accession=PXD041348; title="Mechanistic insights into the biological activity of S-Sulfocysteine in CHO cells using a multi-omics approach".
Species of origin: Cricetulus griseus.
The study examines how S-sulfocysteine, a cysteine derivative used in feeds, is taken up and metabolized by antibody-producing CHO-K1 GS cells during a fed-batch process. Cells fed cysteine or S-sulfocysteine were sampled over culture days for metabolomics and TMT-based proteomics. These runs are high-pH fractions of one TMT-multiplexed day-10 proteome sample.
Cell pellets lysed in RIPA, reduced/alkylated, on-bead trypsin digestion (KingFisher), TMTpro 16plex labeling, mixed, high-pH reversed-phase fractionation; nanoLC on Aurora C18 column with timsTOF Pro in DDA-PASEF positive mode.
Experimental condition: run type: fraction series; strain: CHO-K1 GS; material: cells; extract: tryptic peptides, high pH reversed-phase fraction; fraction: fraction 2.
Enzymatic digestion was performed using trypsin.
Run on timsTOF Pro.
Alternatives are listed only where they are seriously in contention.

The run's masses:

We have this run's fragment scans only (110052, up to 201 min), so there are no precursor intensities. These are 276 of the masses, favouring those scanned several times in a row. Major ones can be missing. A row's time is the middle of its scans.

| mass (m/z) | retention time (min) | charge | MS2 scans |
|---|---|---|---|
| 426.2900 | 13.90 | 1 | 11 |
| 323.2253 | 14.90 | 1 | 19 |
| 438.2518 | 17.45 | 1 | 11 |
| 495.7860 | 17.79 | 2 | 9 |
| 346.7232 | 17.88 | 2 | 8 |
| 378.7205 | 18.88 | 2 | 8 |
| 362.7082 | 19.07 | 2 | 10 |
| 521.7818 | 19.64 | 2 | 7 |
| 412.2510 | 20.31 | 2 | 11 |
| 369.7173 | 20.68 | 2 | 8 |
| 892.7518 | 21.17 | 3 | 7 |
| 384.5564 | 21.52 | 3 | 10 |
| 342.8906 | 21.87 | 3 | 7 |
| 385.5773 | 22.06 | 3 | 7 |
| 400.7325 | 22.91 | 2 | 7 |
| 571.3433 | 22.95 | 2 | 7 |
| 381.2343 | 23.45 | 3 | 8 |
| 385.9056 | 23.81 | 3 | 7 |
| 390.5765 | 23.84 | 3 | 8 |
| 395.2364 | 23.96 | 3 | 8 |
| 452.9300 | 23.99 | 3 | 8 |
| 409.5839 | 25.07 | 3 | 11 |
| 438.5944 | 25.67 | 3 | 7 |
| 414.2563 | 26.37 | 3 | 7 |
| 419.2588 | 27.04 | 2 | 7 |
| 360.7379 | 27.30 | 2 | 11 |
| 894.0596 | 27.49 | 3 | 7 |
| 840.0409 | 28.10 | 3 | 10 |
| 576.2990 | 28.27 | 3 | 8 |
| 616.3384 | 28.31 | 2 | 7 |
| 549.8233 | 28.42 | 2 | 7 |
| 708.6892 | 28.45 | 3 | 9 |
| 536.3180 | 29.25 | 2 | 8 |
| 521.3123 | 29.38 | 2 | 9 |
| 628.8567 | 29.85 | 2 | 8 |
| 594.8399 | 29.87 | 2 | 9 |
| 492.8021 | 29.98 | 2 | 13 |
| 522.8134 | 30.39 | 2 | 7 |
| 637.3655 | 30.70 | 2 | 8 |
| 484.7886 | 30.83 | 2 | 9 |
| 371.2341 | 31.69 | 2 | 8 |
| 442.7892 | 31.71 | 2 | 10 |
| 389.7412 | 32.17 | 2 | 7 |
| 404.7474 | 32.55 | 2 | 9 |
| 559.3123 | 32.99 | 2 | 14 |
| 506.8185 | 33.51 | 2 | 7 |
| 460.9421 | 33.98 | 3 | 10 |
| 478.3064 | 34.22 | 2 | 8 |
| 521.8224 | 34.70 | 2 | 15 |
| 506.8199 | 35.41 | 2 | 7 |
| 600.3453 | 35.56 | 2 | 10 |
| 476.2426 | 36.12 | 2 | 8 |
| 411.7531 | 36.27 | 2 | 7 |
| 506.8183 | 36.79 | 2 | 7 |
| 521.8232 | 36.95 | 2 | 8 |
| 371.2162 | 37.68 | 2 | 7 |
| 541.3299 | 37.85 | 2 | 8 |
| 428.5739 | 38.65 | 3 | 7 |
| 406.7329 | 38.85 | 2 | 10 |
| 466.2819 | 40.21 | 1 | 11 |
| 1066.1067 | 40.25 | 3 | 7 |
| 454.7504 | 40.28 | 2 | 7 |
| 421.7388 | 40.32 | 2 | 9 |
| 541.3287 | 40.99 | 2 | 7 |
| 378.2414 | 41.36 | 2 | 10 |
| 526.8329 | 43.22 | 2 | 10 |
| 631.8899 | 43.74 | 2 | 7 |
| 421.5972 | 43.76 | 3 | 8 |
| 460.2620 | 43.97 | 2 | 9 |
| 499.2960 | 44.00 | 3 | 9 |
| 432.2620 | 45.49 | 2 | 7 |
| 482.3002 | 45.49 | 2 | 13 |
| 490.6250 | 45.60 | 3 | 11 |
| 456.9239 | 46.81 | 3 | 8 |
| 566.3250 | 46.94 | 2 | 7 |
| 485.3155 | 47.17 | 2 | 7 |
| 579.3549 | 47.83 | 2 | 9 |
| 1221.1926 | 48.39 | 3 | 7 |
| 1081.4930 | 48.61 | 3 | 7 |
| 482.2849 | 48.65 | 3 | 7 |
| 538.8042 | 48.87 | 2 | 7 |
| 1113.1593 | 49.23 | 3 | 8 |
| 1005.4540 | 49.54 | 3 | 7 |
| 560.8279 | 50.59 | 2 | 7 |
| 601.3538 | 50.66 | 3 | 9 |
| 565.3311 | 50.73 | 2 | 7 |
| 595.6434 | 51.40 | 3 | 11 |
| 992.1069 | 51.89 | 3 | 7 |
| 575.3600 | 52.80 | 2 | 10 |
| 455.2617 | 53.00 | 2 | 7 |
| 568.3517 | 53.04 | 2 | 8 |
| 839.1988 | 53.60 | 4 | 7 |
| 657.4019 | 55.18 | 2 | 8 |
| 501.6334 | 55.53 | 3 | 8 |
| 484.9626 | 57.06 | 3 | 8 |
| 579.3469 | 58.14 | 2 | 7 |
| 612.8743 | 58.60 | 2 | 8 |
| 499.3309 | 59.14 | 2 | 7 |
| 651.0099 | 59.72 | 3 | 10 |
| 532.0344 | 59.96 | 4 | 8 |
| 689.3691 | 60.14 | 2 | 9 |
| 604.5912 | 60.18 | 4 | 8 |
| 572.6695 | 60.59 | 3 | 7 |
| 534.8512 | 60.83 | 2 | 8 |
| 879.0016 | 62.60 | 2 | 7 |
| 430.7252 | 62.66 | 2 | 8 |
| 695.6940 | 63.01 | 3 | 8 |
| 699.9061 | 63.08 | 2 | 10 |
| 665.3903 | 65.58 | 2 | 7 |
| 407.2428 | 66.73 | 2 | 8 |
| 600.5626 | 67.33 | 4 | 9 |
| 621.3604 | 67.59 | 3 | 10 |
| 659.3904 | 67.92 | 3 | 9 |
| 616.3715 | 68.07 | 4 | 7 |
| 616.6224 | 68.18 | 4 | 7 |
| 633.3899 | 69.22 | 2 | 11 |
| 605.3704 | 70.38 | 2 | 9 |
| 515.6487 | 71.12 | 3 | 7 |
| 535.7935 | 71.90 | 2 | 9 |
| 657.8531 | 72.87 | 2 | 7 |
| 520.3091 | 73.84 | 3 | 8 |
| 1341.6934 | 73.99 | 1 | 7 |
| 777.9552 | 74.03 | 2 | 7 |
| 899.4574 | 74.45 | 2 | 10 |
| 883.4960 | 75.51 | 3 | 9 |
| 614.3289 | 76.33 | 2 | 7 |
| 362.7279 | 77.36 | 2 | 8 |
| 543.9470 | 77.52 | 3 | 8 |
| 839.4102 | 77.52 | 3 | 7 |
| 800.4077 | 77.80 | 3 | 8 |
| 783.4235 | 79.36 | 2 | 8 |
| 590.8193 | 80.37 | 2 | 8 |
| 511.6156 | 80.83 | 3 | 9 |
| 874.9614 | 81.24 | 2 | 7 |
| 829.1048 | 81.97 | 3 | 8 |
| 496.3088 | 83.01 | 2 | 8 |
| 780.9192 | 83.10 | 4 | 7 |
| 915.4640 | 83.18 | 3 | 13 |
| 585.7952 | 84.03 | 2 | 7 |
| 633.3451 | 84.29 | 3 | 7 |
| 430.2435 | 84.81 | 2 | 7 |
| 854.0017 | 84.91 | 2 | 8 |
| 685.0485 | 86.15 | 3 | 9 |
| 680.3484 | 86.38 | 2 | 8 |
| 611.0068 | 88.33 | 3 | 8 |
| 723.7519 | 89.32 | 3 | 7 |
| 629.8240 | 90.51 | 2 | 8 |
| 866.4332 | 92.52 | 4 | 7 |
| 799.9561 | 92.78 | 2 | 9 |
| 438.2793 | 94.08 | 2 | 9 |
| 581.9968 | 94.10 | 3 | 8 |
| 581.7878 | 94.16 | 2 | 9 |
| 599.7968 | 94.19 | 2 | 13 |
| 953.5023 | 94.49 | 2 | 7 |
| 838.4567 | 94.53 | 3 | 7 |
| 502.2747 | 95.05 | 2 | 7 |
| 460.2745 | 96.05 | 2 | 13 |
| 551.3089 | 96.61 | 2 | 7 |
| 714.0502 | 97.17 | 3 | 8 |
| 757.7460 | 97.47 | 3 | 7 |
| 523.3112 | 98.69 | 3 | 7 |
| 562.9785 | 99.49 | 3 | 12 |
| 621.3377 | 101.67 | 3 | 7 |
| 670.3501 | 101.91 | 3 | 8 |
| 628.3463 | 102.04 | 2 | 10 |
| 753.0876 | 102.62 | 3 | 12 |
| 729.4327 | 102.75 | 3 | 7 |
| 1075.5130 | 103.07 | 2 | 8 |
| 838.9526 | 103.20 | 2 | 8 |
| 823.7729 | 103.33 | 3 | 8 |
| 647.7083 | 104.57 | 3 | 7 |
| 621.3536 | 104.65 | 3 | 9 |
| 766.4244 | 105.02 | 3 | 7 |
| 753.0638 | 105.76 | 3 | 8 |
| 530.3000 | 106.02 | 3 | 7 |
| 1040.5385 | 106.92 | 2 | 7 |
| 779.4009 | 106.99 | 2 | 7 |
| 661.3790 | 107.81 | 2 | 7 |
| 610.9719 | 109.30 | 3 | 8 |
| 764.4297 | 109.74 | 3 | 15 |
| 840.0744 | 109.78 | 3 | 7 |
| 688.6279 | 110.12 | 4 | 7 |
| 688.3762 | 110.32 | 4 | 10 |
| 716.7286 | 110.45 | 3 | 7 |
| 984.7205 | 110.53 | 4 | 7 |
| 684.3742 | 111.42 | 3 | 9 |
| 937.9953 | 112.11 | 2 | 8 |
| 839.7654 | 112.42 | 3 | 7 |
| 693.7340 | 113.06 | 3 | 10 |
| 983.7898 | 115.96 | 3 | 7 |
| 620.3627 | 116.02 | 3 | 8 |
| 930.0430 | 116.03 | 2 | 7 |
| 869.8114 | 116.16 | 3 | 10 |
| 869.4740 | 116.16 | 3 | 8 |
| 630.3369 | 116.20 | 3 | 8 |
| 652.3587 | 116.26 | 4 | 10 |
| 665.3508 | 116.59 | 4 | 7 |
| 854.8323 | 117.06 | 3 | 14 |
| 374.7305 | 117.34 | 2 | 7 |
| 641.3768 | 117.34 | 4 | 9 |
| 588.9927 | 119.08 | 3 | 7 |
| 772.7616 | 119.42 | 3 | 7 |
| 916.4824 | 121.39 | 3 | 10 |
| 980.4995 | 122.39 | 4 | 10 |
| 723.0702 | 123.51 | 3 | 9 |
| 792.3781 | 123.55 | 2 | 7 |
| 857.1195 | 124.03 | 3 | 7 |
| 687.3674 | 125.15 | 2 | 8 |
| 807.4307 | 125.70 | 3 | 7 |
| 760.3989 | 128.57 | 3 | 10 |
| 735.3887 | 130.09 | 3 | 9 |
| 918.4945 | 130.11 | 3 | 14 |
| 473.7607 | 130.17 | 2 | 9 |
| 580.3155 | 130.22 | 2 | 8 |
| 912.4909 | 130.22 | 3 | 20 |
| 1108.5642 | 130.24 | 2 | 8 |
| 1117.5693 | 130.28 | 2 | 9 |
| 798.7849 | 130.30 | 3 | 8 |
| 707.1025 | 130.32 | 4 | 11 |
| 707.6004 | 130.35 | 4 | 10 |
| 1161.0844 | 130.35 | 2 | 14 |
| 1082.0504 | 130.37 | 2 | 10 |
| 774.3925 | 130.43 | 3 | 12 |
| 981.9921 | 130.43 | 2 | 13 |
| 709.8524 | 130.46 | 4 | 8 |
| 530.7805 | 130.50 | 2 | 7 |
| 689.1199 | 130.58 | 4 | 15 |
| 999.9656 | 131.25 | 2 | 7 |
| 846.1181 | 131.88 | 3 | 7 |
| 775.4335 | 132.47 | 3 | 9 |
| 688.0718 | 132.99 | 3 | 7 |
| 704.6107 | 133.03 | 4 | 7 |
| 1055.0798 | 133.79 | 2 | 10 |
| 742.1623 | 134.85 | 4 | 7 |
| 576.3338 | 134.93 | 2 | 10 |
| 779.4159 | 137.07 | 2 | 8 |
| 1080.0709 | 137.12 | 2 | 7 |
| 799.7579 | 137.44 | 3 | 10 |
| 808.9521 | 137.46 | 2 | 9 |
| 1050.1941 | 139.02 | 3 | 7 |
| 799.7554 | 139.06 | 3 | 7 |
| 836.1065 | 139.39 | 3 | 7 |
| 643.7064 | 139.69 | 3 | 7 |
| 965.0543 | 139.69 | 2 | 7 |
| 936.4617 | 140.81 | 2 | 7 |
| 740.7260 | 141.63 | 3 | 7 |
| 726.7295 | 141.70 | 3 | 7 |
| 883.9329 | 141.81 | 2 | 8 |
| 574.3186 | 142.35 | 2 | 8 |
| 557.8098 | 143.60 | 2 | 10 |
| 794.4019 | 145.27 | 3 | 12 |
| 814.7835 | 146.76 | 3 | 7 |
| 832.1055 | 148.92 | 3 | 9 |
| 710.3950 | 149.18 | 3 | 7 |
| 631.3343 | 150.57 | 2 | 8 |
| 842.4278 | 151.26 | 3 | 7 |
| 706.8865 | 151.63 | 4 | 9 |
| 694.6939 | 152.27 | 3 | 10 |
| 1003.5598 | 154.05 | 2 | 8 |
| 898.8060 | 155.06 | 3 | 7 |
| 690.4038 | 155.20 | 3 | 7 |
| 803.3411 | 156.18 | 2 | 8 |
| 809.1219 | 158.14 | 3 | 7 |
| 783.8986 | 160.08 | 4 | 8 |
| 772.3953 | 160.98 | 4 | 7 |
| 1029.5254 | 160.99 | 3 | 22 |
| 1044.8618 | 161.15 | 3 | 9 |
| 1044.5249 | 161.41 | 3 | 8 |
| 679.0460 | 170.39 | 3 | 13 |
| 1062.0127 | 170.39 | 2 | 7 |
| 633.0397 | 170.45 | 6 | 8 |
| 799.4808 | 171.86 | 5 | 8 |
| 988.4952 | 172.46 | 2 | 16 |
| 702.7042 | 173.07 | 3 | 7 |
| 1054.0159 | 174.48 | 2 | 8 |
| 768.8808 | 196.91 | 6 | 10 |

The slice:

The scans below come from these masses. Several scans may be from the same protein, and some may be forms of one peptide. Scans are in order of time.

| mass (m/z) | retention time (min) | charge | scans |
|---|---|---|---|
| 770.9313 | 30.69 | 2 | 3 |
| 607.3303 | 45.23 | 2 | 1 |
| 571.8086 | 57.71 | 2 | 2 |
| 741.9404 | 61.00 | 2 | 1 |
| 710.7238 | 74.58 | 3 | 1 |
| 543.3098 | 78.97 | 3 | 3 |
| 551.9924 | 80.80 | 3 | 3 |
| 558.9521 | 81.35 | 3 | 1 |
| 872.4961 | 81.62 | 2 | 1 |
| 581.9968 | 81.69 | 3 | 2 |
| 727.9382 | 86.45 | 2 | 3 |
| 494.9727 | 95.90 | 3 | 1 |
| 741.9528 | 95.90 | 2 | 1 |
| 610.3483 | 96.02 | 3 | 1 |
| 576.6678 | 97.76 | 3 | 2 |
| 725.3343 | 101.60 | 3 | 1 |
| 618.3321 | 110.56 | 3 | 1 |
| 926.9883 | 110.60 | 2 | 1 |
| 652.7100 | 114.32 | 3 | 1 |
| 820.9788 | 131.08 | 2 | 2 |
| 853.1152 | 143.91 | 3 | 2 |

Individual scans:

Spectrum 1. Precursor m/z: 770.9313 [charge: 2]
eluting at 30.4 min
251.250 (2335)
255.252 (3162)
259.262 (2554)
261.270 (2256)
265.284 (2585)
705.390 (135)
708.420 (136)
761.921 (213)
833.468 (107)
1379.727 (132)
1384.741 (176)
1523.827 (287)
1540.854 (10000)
Identified fragments: y3 +QEK[TMTpro] at 708.420, b4 at 705.390, parent-H2O^2 at 761.921, parent at 1540.854
Top candidate: [TMTpro]-SQGQQQEK[TMTpro]
ID confidence: very likely

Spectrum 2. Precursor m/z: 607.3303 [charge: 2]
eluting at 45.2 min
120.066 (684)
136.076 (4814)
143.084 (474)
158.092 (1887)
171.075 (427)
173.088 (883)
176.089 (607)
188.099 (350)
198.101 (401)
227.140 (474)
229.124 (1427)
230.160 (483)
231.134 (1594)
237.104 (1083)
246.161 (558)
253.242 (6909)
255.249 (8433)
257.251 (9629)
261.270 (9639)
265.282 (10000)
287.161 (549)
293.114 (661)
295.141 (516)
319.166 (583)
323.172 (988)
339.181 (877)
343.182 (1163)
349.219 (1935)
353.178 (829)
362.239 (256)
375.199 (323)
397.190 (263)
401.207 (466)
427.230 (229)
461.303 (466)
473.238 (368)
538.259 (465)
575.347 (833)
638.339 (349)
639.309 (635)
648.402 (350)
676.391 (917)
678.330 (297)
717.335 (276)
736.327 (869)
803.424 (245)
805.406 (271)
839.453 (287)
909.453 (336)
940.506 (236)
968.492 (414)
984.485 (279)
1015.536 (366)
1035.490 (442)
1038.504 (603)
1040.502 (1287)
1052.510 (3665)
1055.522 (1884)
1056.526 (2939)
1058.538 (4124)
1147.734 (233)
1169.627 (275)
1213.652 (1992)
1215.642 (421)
Identified fragments: y3 +EAR at 375.199, y4 +Y at 538.259, y5 +T at 639.309, b1 +[TMTpro]-G at 362.239, b2 +V at 461.303, b3 +N at 575.347, b4 +T at 676.391, b5 +Y at 839.453, b6 +E at 968.492, y1-NH3 at 158.092, y6-NH3 at 736.327, a4 at 648.402, a6 at 940.506, parent at 1213.652, Y immonium at 136.076
Top candidate: [TMTpro]-GVNTYEAR
ID confidence: very likely

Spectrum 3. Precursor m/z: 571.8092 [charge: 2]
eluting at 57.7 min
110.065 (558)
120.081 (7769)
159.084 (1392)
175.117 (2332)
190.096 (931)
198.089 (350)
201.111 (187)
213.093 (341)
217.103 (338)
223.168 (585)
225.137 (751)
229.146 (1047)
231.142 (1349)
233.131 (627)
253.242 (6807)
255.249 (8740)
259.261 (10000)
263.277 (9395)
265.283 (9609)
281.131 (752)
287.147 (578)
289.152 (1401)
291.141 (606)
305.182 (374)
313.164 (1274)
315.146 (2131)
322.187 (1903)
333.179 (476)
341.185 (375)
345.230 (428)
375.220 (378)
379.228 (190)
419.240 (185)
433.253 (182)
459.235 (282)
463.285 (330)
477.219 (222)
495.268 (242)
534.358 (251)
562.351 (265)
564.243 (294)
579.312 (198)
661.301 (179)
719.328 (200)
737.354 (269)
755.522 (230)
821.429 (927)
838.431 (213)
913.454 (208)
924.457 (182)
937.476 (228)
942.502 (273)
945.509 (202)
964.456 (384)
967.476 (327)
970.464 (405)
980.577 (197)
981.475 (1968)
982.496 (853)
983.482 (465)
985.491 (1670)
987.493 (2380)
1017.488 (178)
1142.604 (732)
Identified fragments: y1 +R at 175.117, y2 +F at 322.187, y5^2 +SGD at 291.141, y7 +GV at 737.354, b2 +[TMTpro]-TG at 463.285, b3 +V at 562.351, b6 +SGD at 821.429, y5-NH3 at 564.243, a3 at 534.358, parent at 1142.604, F immonium at 120.081
Top candidate: [TMTpro]-TGVSGDFR
ID confidence: near certain

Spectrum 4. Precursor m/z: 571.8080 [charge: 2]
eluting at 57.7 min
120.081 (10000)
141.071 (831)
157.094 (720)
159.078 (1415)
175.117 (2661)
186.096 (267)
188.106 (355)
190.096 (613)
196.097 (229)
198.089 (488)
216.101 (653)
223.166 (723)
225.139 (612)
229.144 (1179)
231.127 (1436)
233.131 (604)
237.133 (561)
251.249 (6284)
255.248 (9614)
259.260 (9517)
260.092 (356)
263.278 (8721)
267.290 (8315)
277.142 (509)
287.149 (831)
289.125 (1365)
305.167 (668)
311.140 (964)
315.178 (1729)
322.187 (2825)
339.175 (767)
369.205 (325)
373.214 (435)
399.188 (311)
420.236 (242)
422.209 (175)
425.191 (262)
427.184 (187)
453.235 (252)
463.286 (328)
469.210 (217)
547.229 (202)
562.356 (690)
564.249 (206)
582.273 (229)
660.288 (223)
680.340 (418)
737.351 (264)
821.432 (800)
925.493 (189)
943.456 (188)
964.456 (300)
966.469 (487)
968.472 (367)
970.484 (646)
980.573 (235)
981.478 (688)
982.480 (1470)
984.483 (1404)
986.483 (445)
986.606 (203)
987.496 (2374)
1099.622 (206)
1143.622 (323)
Same precursor as scan 3 and at about the same time. Shared peaks include that scan's b2, b3, b6, y1, y2 and y7.
Identified fragments: y1 +R at 175.117, y2 +F at 322.187, y6 at 680.340, y7 +G at 737.351, b2 +[TMTpro]-TG at 463.286, b3 +V at 562.356, b6 +SGD at 821.432, y5-NH3 at 564.249, F immonium at 120.081
Top candidate: [TMTpro]-TGVSGDFR
ID confidence: near certain

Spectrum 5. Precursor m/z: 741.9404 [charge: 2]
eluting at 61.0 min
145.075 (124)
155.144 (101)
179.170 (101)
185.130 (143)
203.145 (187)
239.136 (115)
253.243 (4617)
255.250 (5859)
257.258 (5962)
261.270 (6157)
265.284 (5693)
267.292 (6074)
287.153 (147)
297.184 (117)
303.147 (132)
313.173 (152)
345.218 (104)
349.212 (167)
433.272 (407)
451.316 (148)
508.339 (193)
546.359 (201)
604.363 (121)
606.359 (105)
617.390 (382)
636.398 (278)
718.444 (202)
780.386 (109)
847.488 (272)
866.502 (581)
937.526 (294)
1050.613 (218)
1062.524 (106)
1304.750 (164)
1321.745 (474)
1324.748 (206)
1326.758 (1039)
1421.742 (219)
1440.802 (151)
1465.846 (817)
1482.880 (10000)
Identified fragments: y1 +K[TMTpro] at 451.316, y2 +G at 508.339, y3 +Q at 636.398, y5 +TE at 866.502, y6 +A at 937.526, y7 +L at 1050.613, b1 +[TMTpro]-Q at 433.272, b2 +L at 546.359, b3 +A at 617.390, b4 +T at 718.444, b5 +E at 847.488, parent at 1482.880
Top candidate: [TMTpro]-QLATEQGK[TMTpro]
ID confidence: very likely

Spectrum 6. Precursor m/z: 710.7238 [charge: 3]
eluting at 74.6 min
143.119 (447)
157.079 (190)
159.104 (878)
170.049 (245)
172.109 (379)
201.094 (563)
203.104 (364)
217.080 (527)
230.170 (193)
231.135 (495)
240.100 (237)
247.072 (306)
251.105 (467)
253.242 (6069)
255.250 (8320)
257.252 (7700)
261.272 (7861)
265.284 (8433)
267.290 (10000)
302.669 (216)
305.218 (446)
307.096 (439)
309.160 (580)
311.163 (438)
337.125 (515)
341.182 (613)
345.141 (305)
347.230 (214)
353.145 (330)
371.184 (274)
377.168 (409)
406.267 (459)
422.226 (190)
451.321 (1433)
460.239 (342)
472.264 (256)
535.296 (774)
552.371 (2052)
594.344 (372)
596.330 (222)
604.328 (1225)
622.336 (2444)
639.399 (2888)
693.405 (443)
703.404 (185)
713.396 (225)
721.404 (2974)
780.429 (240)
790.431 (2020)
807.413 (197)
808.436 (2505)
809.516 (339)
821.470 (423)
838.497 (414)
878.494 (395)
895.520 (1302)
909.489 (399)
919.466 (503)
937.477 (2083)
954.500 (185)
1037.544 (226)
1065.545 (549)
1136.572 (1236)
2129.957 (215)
Identified fragments: y1 +K[TMTpro] at 451.321, y2 +T at 552.371, y3 +S at 639.399, y5 +QA at 838.497, y6 +G at 895.520, b1 +[TMTpro]-T at 406.267, b2 +E at 535.296, b3 +S at 622.336, b4 +V at 721.404, b5 +S at 808.436, b6 +E at 937.477, b7 +Q at 1065.545, b8 +A at 1136.572, y4-NH3 at 693.405, y5-NH3 at 821.470, y6-NH3 at 878.494, b3-H2O at 604.328, b4-H2O at 703.404, b5-H2O at 790.431, b6-H2O at 919.466, a3 at 594.344, a6 at 909.489, a7 at 1037.544, SEQ internal at 345.141
Top candidate: [TMTpro]-TESVSEQAVGQASTK[TMTpro]
ID confidence: near certain

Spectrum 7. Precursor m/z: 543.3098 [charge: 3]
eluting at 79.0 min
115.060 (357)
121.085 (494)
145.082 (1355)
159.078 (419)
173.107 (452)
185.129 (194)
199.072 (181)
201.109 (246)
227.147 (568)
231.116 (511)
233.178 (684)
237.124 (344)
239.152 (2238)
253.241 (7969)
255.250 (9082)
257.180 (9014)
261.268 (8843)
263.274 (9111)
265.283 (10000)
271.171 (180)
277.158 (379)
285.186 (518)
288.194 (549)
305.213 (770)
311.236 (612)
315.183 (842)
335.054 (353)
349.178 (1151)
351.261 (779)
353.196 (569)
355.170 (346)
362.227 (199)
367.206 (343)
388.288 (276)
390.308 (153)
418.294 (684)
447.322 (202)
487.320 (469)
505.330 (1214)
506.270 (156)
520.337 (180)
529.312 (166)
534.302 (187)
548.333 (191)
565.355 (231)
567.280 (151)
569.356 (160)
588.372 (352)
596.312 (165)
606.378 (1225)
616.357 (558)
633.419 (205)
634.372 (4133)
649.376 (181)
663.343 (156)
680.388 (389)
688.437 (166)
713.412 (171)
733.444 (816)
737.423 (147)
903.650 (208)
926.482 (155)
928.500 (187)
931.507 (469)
Identified fragments: y2 +NK[TMTpro] at 565.355, y3 +D at 680.388, y4 +G at 737.423, b1 +[TMTpro]-L at 418.294, b2 +S at 505.330, b3 +E at 634.372, b4 +V at 733.444, y2-NH3 at 548.333, b2-H2O at 487.320, b3-H2O at 616.357, a1 at 390.308, a3 at 606.378, intact tag at 305.213
Top candidate: [TMTpro]-LSEVASGDNK[TMTpro]
ID confidence: very likely

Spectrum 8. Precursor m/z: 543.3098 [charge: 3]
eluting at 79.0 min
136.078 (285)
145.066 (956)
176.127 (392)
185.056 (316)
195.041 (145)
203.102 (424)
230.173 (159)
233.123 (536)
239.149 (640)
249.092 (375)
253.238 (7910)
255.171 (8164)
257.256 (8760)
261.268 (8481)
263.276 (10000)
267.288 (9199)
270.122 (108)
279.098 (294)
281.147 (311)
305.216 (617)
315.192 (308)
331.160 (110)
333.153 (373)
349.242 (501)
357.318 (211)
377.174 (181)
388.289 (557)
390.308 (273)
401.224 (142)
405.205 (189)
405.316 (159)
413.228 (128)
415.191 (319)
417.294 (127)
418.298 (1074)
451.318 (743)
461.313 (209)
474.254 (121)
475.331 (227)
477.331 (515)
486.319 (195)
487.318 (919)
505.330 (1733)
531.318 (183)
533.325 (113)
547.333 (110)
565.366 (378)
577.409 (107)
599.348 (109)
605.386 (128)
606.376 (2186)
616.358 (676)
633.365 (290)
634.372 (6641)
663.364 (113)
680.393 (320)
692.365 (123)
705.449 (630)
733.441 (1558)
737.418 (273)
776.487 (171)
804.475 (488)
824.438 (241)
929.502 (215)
The same precursor as scan 7 and at about the same time. The peaks in common include scan 7's b1, b2, b3, b4, y2, y3 and y4.
Identified fragments: y1 +K[TMTpro] at 451.318, y2 +N at 565.366, y3 +D at 680.393, y4 +G at 737.418, y5 +S at 824.438, b1 +[TMTpro]-L at 418.298, b2 +S at 505.330, b3 +E at 634.372, b4 +V at 733.441, b5 +A at 804.475, y3-NH3 at 663.364, b2-H2O at 487.318, b3-H2O at 616.358, a1 at 390.308, a2 at 477.331, a3 at 606.376, a4 at 705.449, a5 at 776.487, intact tag at 305.216
Top candidate: [TMTpro]-LSEVASGDNK[TMTpro]
ID confidence: near certain

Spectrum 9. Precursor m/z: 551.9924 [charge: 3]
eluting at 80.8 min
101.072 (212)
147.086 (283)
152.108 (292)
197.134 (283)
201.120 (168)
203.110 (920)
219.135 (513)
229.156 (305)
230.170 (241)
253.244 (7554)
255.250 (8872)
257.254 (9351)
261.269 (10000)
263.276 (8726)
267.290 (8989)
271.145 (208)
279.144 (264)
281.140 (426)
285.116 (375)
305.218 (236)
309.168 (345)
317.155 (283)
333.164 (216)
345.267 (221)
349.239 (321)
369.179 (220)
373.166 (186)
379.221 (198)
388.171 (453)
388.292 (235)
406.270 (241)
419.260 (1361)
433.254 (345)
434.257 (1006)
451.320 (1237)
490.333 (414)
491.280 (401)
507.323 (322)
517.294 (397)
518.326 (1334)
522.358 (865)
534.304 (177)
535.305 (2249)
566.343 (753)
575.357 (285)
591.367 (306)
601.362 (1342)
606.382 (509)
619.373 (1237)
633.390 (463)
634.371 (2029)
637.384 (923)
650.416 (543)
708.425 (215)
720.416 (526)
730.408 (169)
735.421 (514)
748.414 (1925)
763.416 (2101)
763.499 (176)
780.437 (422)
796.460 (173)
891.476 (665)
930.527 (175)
Identified fragments: y1 +K[TMTpro] at 451.320, y2 +A at 522.358, y3 +Q at 650.416, y4 +L at 763.499, b1 +[TMTpro]-E at 434.257, b2 +T at 535.305, b3 +V at 634.371, b4 +E at 763.416, b5 +Q at 891.476, y3-NH3 at 633.390, b2-H2O at 517.294, a3 at 606.382, a4 at 735.421, Q immonium at 101.072
Top candidate: [TMTpro]-ETVEQLQAK[TMTpro]
ID confidence: very likely
Probably co-isolated: [TMTpro]-GGVTEISAADK[TMTpro] (3+, m/z 552.65): b2 at 419.260, b3 at 518.326, y2 at 566.343, b4 at 619.373, y3 at 637.384, y4 at 708.425, b5 at 748.414

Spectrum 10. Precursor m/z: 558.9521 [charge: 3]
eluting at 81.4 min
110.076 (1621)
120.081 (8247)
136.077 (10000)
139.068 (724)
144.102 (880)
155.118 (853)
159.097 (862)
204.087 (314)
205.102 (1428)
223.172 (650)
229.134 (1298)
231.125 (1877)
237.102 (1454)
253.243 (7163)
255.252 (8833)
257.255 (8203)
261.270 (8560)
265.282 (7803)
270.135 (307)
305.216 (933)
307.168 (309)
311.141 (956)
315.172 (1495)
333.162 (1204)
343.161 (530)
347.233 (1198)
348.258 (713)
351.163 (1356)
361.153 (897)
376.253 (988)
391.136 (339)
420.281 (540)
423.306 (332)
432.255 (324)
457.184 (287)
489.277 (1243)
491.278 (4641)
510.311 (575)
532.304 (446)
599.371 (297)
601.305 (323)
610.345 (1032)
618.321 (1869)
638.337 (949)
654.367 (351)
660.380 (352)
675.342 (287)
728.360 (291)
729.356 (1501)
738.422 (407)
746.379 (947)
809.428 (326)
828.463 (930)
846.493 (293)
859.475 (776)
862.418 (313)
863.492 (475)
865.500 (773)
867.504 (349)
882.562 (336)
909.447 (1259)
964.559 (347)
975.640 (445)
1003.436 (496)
Identified fragments: y4 at 489.277, y5 +E at 618.321, y6 +Q at 746.379, y7 +Y at 909.447, b1 +[TMTpro]-A at 376.253, b2 +D at 491.278, y6-H2O at 728.360, y6-NH3 at 729.356, a1 at 348.258, a3 at 610.345, F immonium at 120.081, Y immonium at 136.077, intact tag at 305.216
Top candidate: [TMTpro]-ADFQYQESNLR
ID confidence: near certain

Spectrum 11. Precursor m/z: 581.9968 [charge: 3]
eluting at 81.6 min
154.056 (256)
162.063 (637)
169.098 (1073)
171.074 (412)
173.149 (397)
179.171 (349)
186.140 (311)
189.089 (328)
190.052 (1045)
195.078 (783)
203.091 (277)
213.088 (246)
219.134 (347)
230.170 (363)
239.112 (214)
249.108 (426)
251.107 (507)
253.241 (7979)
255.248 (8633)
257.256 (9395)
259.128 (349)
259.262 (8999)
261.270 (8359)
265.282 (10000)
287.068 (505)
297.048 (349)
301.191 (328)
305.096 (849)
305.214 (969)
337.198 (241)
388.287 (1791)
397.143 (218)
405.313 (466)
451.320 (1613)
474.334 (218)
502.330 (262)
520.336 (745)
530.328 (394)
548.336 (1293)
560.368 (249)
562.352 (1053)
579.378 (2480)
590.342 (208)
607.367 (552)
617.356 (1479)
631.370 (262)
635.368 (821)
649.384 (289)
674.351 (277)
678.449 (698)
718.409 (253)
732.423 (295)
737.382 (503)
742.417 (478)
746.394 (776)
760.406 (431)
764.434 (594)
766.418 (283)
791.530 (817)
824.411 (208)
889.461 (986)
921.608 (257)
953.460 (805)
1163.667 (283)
Identified fragments: y1 +K[TMTpro] at 451.320, y2 +Q at 579.378, y3 +V at 678.449, y4 +L at 791.530, b1 +[Acetyl]-M[Oxidation] at 190.052, b3 +DK[TMTpro] at 737.382, b4 +S at 824.411, b5 +E at 953.460, y2-NH3 at 562.352, b2-H2O at 287.068, b5-CH4SO at 889.461, intact tag at 305.214
Top candidate: [Acetyl]-M[Oxidation]DK[TMTpro]SELVQK[TMTpro]
ID confidence: very likely

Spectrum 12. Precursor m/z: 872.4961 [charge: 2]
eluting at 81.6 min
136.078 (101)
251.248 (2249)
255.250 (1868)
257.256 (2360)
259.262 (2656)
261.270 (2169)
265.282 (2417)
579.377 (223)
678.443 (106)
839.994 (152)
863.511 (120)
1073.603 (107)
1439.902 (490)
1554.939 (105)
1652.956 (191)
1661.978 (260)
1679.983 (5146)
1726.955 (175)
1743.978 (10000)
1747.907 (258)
Identified fragments: y2 +QK[TMTpro] at 579.377, y3 +V at 678.443, y7 at 1439.902, y8 +D at 1554.939, parent at 1743.978
Top candidate: [Acetyl]-M[Oxidation]DK[TMTpro]SELVQK[TMTpro]
ID confidence: very likely

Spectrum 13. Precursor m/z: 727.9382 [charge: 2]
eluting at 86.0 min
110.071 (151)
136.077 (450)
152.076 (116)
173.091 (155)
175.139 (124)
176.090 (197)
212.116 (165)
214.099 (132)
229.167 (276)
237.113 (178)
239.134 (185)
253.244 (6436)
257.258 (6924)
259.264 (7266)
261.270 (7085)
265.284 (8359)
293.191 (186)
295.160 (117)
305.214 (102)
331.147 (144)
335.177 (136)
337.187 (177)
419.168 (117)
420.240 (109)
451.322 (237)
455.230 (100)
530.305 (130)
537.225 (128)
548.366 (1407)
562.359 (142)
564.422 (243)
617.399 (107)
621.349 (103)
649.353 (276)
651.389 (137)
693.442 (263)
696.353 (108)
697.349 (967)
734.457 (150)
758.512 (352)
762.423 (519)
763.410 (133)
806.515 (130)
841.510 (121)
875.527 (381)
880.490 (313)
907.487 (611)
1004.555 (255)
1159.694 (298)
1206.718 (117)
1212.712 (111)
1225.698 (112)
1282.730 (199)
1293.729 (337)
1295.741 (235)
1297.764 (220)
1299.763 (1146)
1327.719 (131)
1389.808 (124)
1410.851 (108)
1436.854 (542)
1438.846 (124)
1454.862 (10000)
Identified fragments: y1 +K[TMTpro] at 451.322, y3 +LE at 693.442, y4 +I at 806.515, b1 +[TMTpro]-D at 420.240, b3 +QT at 649.353, b4 +I at 762.423, b5 +L at 875.527, b6 +E at 1004.555, y2-H2O at 562.359, a3 at 621.349, parent at 1454.862, intact tag at 305.214
Top candidate: [TMTpro]-DQTILEK[TMTpro]
ID confidence: likely
Other candidates: [TMTpro]-DQTLIEK[TMTpro] (long shot)

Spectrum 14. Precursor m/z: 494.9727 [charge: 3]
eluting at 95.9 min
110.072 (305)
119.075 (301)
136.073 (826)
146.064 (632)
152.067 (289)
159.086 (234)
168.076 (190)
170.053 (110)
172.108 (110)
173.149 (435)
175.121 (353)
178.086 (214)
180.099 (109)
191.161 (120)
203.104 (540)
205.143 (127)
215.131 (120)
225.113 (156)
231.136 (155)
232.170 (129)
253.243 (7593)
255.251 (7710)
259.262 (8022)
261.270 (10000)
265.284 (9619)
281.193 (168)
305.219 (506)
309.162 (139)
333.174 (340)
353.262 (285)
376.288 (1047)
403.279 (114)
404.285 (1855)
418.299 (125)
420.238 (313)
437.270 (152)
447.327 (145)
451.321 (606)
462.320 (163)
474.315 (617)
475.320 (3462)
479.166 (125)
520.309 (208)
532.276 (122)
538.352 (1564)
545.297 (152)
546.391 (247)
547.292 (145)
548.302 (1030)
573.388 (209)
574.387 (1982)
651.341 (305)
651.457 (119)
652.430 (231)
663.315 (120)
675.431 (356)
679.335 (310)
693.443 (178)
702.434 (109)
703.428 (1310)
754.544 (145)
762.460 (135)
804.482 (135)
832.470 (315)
Identified fragments: y1 +K[TMTpro] at 451.321, y2 +S at 538.352, b1 +[TMTpro]-V at 404.285, b2 +A at 475.320, b3 +V at 574.387, b4 +E at 703.428, b5 +E at 832.470, y4-H2O at 762.460, a1 at 376.288, a2 at 447.327, a3 at 546.391, a4 at 675.431, a5 at 804.482
Top candidate: [TMTpro]-VAVEELSK[TMTpro]
ID confidence: near certain

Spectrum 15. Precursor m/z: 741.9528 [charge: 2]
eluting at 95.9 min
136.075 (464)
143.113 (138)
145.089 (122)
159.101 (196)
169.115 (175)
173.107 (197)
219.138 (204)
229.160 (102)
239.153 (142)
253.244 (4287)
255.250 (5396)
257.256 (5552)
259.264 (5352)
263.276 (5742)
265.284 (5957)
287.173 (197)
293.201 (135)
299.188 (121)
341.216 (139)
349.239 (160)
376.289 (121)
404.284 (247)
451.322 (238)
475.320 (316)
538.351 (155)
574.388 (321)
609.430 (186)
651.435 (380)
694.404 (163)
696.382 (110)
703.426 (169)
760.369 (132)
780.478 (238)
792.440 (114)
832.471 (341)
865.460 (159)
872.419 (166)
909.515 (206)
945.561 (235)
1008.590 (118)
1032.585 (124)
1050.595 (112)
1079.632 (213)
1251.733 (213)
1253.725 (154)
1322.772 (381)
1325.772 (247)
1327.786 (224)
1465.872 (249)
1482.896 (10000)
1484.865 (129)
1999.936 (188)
Same neutral mass as scan 14, in a different charge state and at about the same time. The peaks in common include scan 14's b1, b2, b3, b4, b5, y1 and y2.
Identified fragments: y1 +K[TMTpro] at 451.322, y2 +S at 538.351, y3 +L at 651.435, y4 +E at 780.478, y5 +E at 909.515, y6 +V at 1008.590, y7 +A at 1079.632, b1 +[TMTpro]-V at 404.284, b2 +A at 475.320, b3 +V at 574.388, b4 +E at 703.426, b5 +E at 832.471, b6 +L at 945.561, b7 +S at 1032.585, a1 at 376.289, parent at 1482.896
Top candidate: [TMTpro]-VAVEELSK[TMTpro]
ID confidence: very likely

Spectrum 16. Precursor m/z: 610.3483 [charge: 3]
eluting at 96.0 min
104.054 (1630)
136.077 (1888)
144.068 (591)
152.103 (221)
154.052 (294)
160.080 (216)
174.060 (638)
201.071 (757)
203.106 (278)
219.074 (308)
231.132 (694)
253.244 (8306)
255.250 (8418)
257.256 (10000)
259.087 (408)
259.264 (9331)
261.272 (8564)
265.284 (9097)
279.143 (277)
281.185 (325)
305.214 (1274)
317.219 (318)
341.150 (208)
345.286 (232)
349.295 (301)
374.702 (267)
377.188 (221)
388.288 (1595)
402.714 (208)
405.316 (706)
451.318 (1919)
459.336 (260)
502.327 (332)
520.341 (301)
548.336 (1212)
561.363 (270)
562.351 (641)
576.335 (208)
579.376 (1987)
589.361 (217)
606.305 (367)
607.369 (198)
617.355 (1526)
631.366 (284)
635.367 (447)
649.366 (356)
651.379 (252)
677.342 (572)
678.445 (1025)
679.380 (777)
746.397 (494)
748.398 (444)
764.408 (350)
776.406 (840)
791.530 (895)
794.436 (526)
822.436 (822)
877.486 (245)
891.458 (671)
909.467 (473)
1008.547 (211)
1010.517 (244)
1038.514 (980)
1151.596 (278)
Compared with scan 11, this peptide measures about 85.05 Da heavier. Shared peaks include scan 11's y1, y2, y3 and y4. Moved by the same mass: scan 11's b3 to 822.436 (b4 here), b4 to 909.467 (b5 here), b5 to 1038.514 (b6 here).
Identified fragments: y1 +K[TMTpro] at 451.318, y2 +Q at 579.376, y3 +V at 678.445, y4 +L at 791.530, b1 +[Acetyl]-T at 144.068, b4 +MDK[TMTpro] at 822.436, b5 +S at 909.467, b6 +E at 1038.514, b7 +L at 1151.596, y2-NH3 at 562.351, b4-H2O^2 at 402.714, b5-H2O at 891.458, a4 at 794.436, a6 at 1010.517, M immonium at 104.054, intact tag at 305.214
Top candidate: [Acetyl]-TMDK[TMTpro]SELVQK[TMTpro]
ID confidence: very likely

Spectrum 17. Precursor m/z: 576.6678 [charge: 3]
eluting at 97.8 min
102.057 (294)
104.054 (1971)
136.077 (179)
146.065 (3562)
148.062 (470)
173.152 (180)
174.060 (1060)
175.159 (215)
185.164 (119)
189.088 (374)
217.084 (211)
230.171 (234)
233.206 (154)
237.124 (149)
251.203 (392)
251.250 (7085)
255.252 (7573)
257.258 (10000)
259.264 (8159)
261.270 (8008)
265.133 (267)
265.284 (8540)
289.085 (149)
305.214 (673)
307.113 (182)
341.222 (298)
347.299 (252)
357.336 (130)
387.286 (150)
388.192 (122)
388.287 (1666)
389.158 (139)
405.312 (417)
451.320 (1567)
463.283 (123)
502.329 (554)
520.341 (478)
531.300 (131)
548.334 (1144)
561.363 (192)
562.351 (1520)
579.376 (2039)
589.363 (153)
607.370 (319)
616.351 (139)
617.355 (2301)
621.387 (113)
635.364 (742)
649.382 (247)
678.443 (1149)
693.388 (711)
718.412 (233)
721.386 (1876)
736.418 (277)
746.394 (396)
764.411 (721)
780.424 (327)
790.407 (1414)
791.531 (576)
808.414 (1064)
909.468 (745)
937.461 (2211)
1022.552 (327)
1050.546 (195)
Compared with scan 11, the neutral mass is about 15.99 Da lighter. Recurring here: scan 11's y1, y2, y3 and y4. Moved by the same mass: that scan's b1 to 174.060, b3 to 721.386, b4 to 808.414, b5 to 937.461.
Identified fragments: y1 +K[TMTpro] at 451.320, y2 +Q at 579.376, y3 +V at 678.443, y4 +L at 791.531, b1 +[Acetyl]-M at 174.060, b2 +D at 289.085, b3 +K[TMTpro] at 721.386, b4 +S at 808.414, b5 +E at 937.461, b6 +L at 1050.546, y2-NH3 at 562.351, b4-H2O at 790.407, a1 at 146.065, a3 at 693.388, a4 at 780.424, a5 at 909.468, a6 at 1022.552, DK[TMTpro]S-H2O internal at 617.355, DK[TMTpro]S internal at 635.364, K[TMTpro]SE internal at 649.382, DK[TMTpro]SE internal at 764.411, M immonium at 104.054, intact tag at 305.214
Top candidate: [Acetyl]-MDK[TMTpro]SELVQK[TMTpro]
ID confidence: near certain

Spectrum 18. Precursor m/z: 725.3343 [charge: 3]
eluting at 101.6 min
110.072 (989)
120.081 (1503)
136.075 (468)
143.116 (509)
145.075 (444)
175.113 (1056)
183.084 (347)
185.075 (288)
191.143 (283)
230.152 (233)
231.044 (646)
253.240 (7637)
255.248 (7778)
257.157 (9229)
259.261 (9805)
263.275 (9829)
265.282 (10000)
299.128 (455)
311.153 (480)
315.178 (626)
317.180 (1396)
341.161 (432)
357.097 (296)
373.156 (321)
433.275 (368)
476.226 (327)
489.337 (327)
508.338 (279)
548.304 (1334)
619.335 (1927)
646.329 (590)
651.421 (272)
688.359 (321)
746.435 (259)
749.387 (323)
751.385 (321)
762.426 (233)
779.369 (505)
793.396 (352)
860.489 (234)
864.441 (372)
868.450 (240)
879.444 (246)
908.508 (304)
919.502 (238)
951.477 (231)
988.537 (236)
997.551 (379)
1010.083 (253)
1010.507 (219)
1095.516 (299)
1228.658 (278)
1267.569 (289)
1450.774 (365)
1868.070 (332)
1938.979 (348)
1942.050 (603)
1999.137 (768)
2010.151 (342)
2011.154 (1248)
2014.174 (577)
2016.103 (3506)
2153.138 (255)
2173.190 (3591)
Identified fragments: y3 +WDR at 476.226, y5 +AV at 646.329, y6 +F at 793.396, y7 +A at 864.441, y8 +S at 951.477, y10 +SG at 1095.516, y12 +GD at 1267.569, b1 +[TMTpro]-Q at 433.275, b2 +D at 548.304, b3 +A at 619.335, b4 +C[Carbamidomethyl] at 779.369, F immonium at 120.081
Top candidate: [TMTpro]-QDAC[Carbamidomethyl]QGDSGSAFAVWDR
ID confidence: very likely

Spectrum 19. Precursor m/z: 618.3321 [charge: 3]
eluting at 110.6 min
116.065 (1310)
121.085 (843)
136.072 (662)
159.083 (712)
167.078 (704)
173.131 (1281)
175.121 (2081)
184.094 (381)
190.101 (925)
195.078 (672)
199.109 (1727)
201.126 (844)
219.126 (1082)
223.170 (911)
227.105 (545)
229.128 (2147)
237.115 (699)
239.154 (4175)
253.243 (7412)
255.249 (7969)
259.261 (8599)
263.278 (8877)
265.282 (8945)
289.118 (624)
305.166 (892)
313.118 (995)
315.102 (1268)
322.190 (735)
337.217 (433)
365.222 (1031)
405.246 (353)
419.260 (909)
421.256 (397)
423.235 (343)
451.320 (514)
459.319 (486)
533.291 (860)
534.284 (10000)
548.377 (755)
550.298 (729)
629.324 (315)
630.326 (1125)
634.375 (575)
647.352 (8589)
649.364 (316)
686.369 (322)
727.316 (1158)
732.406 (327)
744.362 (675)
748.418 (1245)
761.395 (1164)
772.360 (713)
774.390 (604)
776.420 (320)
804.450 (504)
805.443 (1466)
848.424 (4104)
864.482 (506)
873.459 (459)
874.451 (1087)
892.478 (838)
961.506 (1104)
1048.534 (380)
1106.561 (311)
Identified fragments: y1 +R at 175.121, y2 +F at 322.190, y3 +V at 421.256, y4 +E at 550.298, y5 +P at 647.352, y6 +N at 761.395, y7 +S at 848.424, y8 +L at 961.506, y9 +S at 1048.534, b1 +[TMTpro]-N at 419.260, b2 +D at 534.284, b4 +IT at 748.418, b5 +G at 805.443, b6 +S at 892.478, y2-NH3 at 305.166, y5-NH3 at 630.326, y6-NH3 at 744.362, b6-H2O at 874.451
Top candidate: [TMTpro]-NDITGSLSNPEVFR
ID confidence: near certain

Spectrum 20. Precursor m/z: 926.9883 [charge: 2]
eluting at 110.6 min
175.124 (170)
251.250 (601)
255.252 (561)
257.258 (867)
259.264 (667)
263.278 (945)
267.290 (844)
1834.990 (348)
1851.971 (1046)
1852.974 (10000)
Identified fragments: parent at 1852.974
Top candidate: [TMTpro]-NDITGSLSNPEVFR
ID confidence: toss-up

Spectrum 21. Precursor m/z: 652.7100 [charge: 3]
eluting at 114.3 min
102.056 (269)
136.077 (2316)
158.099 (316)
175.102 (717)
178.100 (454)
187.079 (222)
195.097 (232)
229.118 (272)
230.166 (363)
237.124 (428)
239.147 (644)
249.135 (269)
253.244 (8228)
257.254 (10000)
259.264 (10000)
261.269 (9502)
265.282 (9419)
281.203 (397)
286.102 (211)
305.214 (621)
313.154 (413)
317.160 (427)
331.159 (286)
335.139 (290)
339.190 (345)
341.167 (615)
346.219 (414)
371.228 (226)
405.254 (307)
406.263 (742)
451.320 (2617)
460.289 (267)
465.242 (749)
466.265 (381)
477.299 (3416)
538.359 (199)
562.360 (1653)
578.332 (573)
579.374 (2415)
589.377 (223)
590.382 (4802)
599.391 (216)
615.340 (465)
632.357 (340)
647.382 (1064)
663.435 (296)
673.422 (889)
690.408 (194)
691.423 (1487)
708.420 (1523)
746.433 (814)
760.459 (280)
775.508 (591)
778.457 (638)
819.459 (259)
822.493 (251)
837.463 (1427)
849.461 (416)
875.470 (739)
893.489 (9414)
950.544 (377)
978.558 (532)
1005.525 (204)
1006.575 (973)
Identified fragments: y1 +K[TMTpro] at 451.320, y2 +Q at 579.374, y3 +E at 708.420, y4 +E at 837.463, y5 +L at 950.544, b1 +[TMTpro]-T at 406.263, b2 +A at 477.299, b3 +L at 590.382, b4 +T at 691.423, b5 +S at 778.457, b6 +D at 893.489, b7 +I at 1006.575, y3-H2O at 690.408, y4-H2O at 819.459, b4-H2O at 673.422, b5-H2O at 760.459, b6-H2O at 875.470, a4 at 663.435, parent^2 at 978.558, E immonium at 102.056, intact tag at 305.214
Top candidate: [TMTpro]-TALTSDILEEQK[TMTpro]
ID confidence: near certain

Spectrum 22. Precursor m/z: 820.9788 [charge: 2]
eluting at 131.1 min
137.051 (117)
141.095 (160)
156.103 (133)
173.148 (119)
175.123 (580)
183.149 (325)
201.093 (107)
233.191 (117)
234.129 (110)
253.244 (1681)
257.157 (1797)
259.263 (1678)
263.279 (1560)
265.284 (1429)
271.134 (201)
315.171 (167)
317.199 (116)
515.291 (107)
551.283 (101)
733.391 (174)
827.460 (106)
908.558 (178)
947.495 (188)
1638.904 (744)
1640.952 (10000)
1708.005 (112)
Identified fragments: no ion series assigned
Top candidate: unassigned

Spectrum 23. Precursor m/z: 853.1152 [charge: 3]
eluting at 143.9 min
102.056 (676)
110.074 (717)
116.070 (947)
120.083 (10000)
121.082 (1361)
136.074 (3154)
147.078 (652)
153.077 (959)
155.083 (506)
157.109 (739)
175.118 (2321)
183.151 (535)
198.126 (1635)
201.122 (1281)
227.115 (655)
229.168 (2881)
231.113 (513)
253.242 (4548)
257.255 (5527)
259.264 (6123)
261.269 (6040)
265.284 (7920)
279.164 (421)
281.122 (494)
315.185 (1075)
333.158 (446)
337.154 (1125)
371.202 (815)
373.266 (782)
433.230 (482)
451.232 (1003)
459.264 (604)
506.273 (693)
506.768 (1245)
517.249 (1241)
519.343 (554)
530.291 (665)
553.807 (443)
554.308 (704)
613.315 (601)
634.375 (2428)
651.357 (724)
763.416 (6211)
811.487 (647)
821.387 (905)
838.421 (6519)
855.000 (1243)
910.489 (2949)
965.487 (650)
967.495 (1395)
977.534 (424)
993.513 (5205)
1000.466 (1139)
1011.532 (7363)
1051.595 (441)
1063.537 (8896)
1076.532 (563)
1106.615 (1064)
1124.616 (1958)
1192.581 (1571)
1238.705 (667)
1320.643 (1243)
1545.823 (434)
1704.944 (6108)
Identified fragments: y1 +R at 175.118, y4 +YQF at 613.315, y6 +PQ at 838.421, y8 +PQ at 1063.537, y9 +E at 1192.581, y10 +Q at 1320.643, y17^2 at 1076.532, b2 +[TMTpro]-TL at 519.343, b3 +D at 634.375, b4 +E at 763.416, b5 +F at 910.489, b6 +T at 1011.532, b7 +I at 1124.616, y1-H2O at 157.109, y6-NH3 at 821.387, b6-H2O at 993.513, b7-H2O at 1106.615, PQPQ internal at 451.232, E immonium at 102.056, F immonium at 120.083, Y immonium at 136.074
Top candidate: [TMTpro]-TLDEFTIIQEPQPQYQFR
ID confidence: near certain

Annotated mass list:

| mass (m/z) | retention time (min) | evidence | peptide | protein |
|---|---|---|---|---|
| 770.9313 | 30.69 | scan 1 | [TMTpro]-SQGQQQEK[TMTpro] | Agfg1 |
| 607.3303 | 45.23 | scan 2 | [TMTpro]-GVNTYEAR | C1r |
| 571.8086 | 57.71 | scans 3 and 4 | [TMTpro]-TGVSGDFR | Nqo2 |
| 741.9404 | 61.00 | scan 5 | [TMTpro]-QLATEQGK[TMTpro] | Etfdh |
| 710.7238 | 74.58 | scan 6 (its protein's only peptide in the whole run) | [TMTpro]-TESVSEQAVGQASTK[TMTpro] | Arhgef5 (rests on one peptide) |
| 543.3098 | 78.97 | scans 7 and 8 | [TMTpro]-LSEVASGDNK[TMTpro] | Ywhab |
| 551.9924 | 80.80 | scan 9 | [TMTpro]-ETVEQLQAK[TMTpro] | Fam76b |
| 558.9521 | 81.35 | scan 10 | [TMTpro]-ADFQYQESNLR | Fam76b |
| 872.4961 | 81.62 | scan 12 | [Acetyl]-M[Oxidation]DK[TMTpro]SELVQK[TMTpro] | Ywhab |
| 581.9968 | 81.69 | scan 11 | [Acetyl]-M[Oxidation]DK[TMTpro]SELVQK[TMTpro] | Ywhab |
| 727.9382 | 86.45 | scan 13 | [TMTpro]-DQTILEK[TMTpro] (I or L uncertain) | Fam76b |
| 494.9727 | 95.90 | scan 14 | [TMTpro]-VAVEELSK[TMTpro] | Nqo2 |
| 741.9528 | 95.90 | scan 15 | [TMTpro]-VAVEELSK[TMTpro] | Nqo2 |
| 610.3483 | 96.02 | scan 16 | [Acetyl]-TMDK[TMTpro]SELVQK[TMTpro] | Ywhab |
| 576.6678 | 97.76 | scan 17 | [Acetyl]-MDK[TMTpro]SELVQK[TMTpro] | Ywhab |
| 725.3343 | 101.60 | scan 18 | [TMTpro]-QDAC[Carbamidomethyl]QGDSGSAFAVWDR | C1r |
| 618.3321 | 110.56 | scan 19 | [TMTpro]-NDITGSLSNPEVFR | Nqo2 |
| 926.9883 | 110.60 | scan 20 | [TMTpro]-NDITGSLSNPEVFR (uncertain) | Nqo2, if the peptide is right |
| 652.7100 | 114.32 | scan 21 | [TMTpro]-TALTSDILEEQK[TMTpro] | Nqo2 |
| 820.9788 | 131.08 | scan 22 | unassigned | - |
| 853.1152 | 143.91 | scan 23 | [TMTpro]-TLDEFTIIQEPQPQYQFR | C1r |

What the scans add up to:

- Scans 2, 18 and 23: 3 peptides of Complement C1r subcomponent (C1r, G3GUR1). These scans cover residues 314-331, 394-401 and 647-663 of its 705 residues.
- Scans 3, 4, 14, 15, 19 and 21: 4 peptides of Ribosyldihydronicotinamide dehydrogenase [quinone] (Nqo2, G3IEG3). These scans cover residues 25-32, 54-67, 79-90 and 159-166 of its 231 residues. Scan 20 may belong here too.
- Scans 7, 8, 11, 12, 16 and 17: 3 peptides of 14-3-3 protein beta/alpha (Ywhab, A0A8C2MRH7). These scans cover residues 2-11 and 131-140 of its 246 residues.
- Scans 9, 10 and 13: 3 peptides of Protein FAM76B (Fam76b, A0A3L7HQI8). These scans cover residues 267-273, 282-292 and 304-312 of its 339 residues.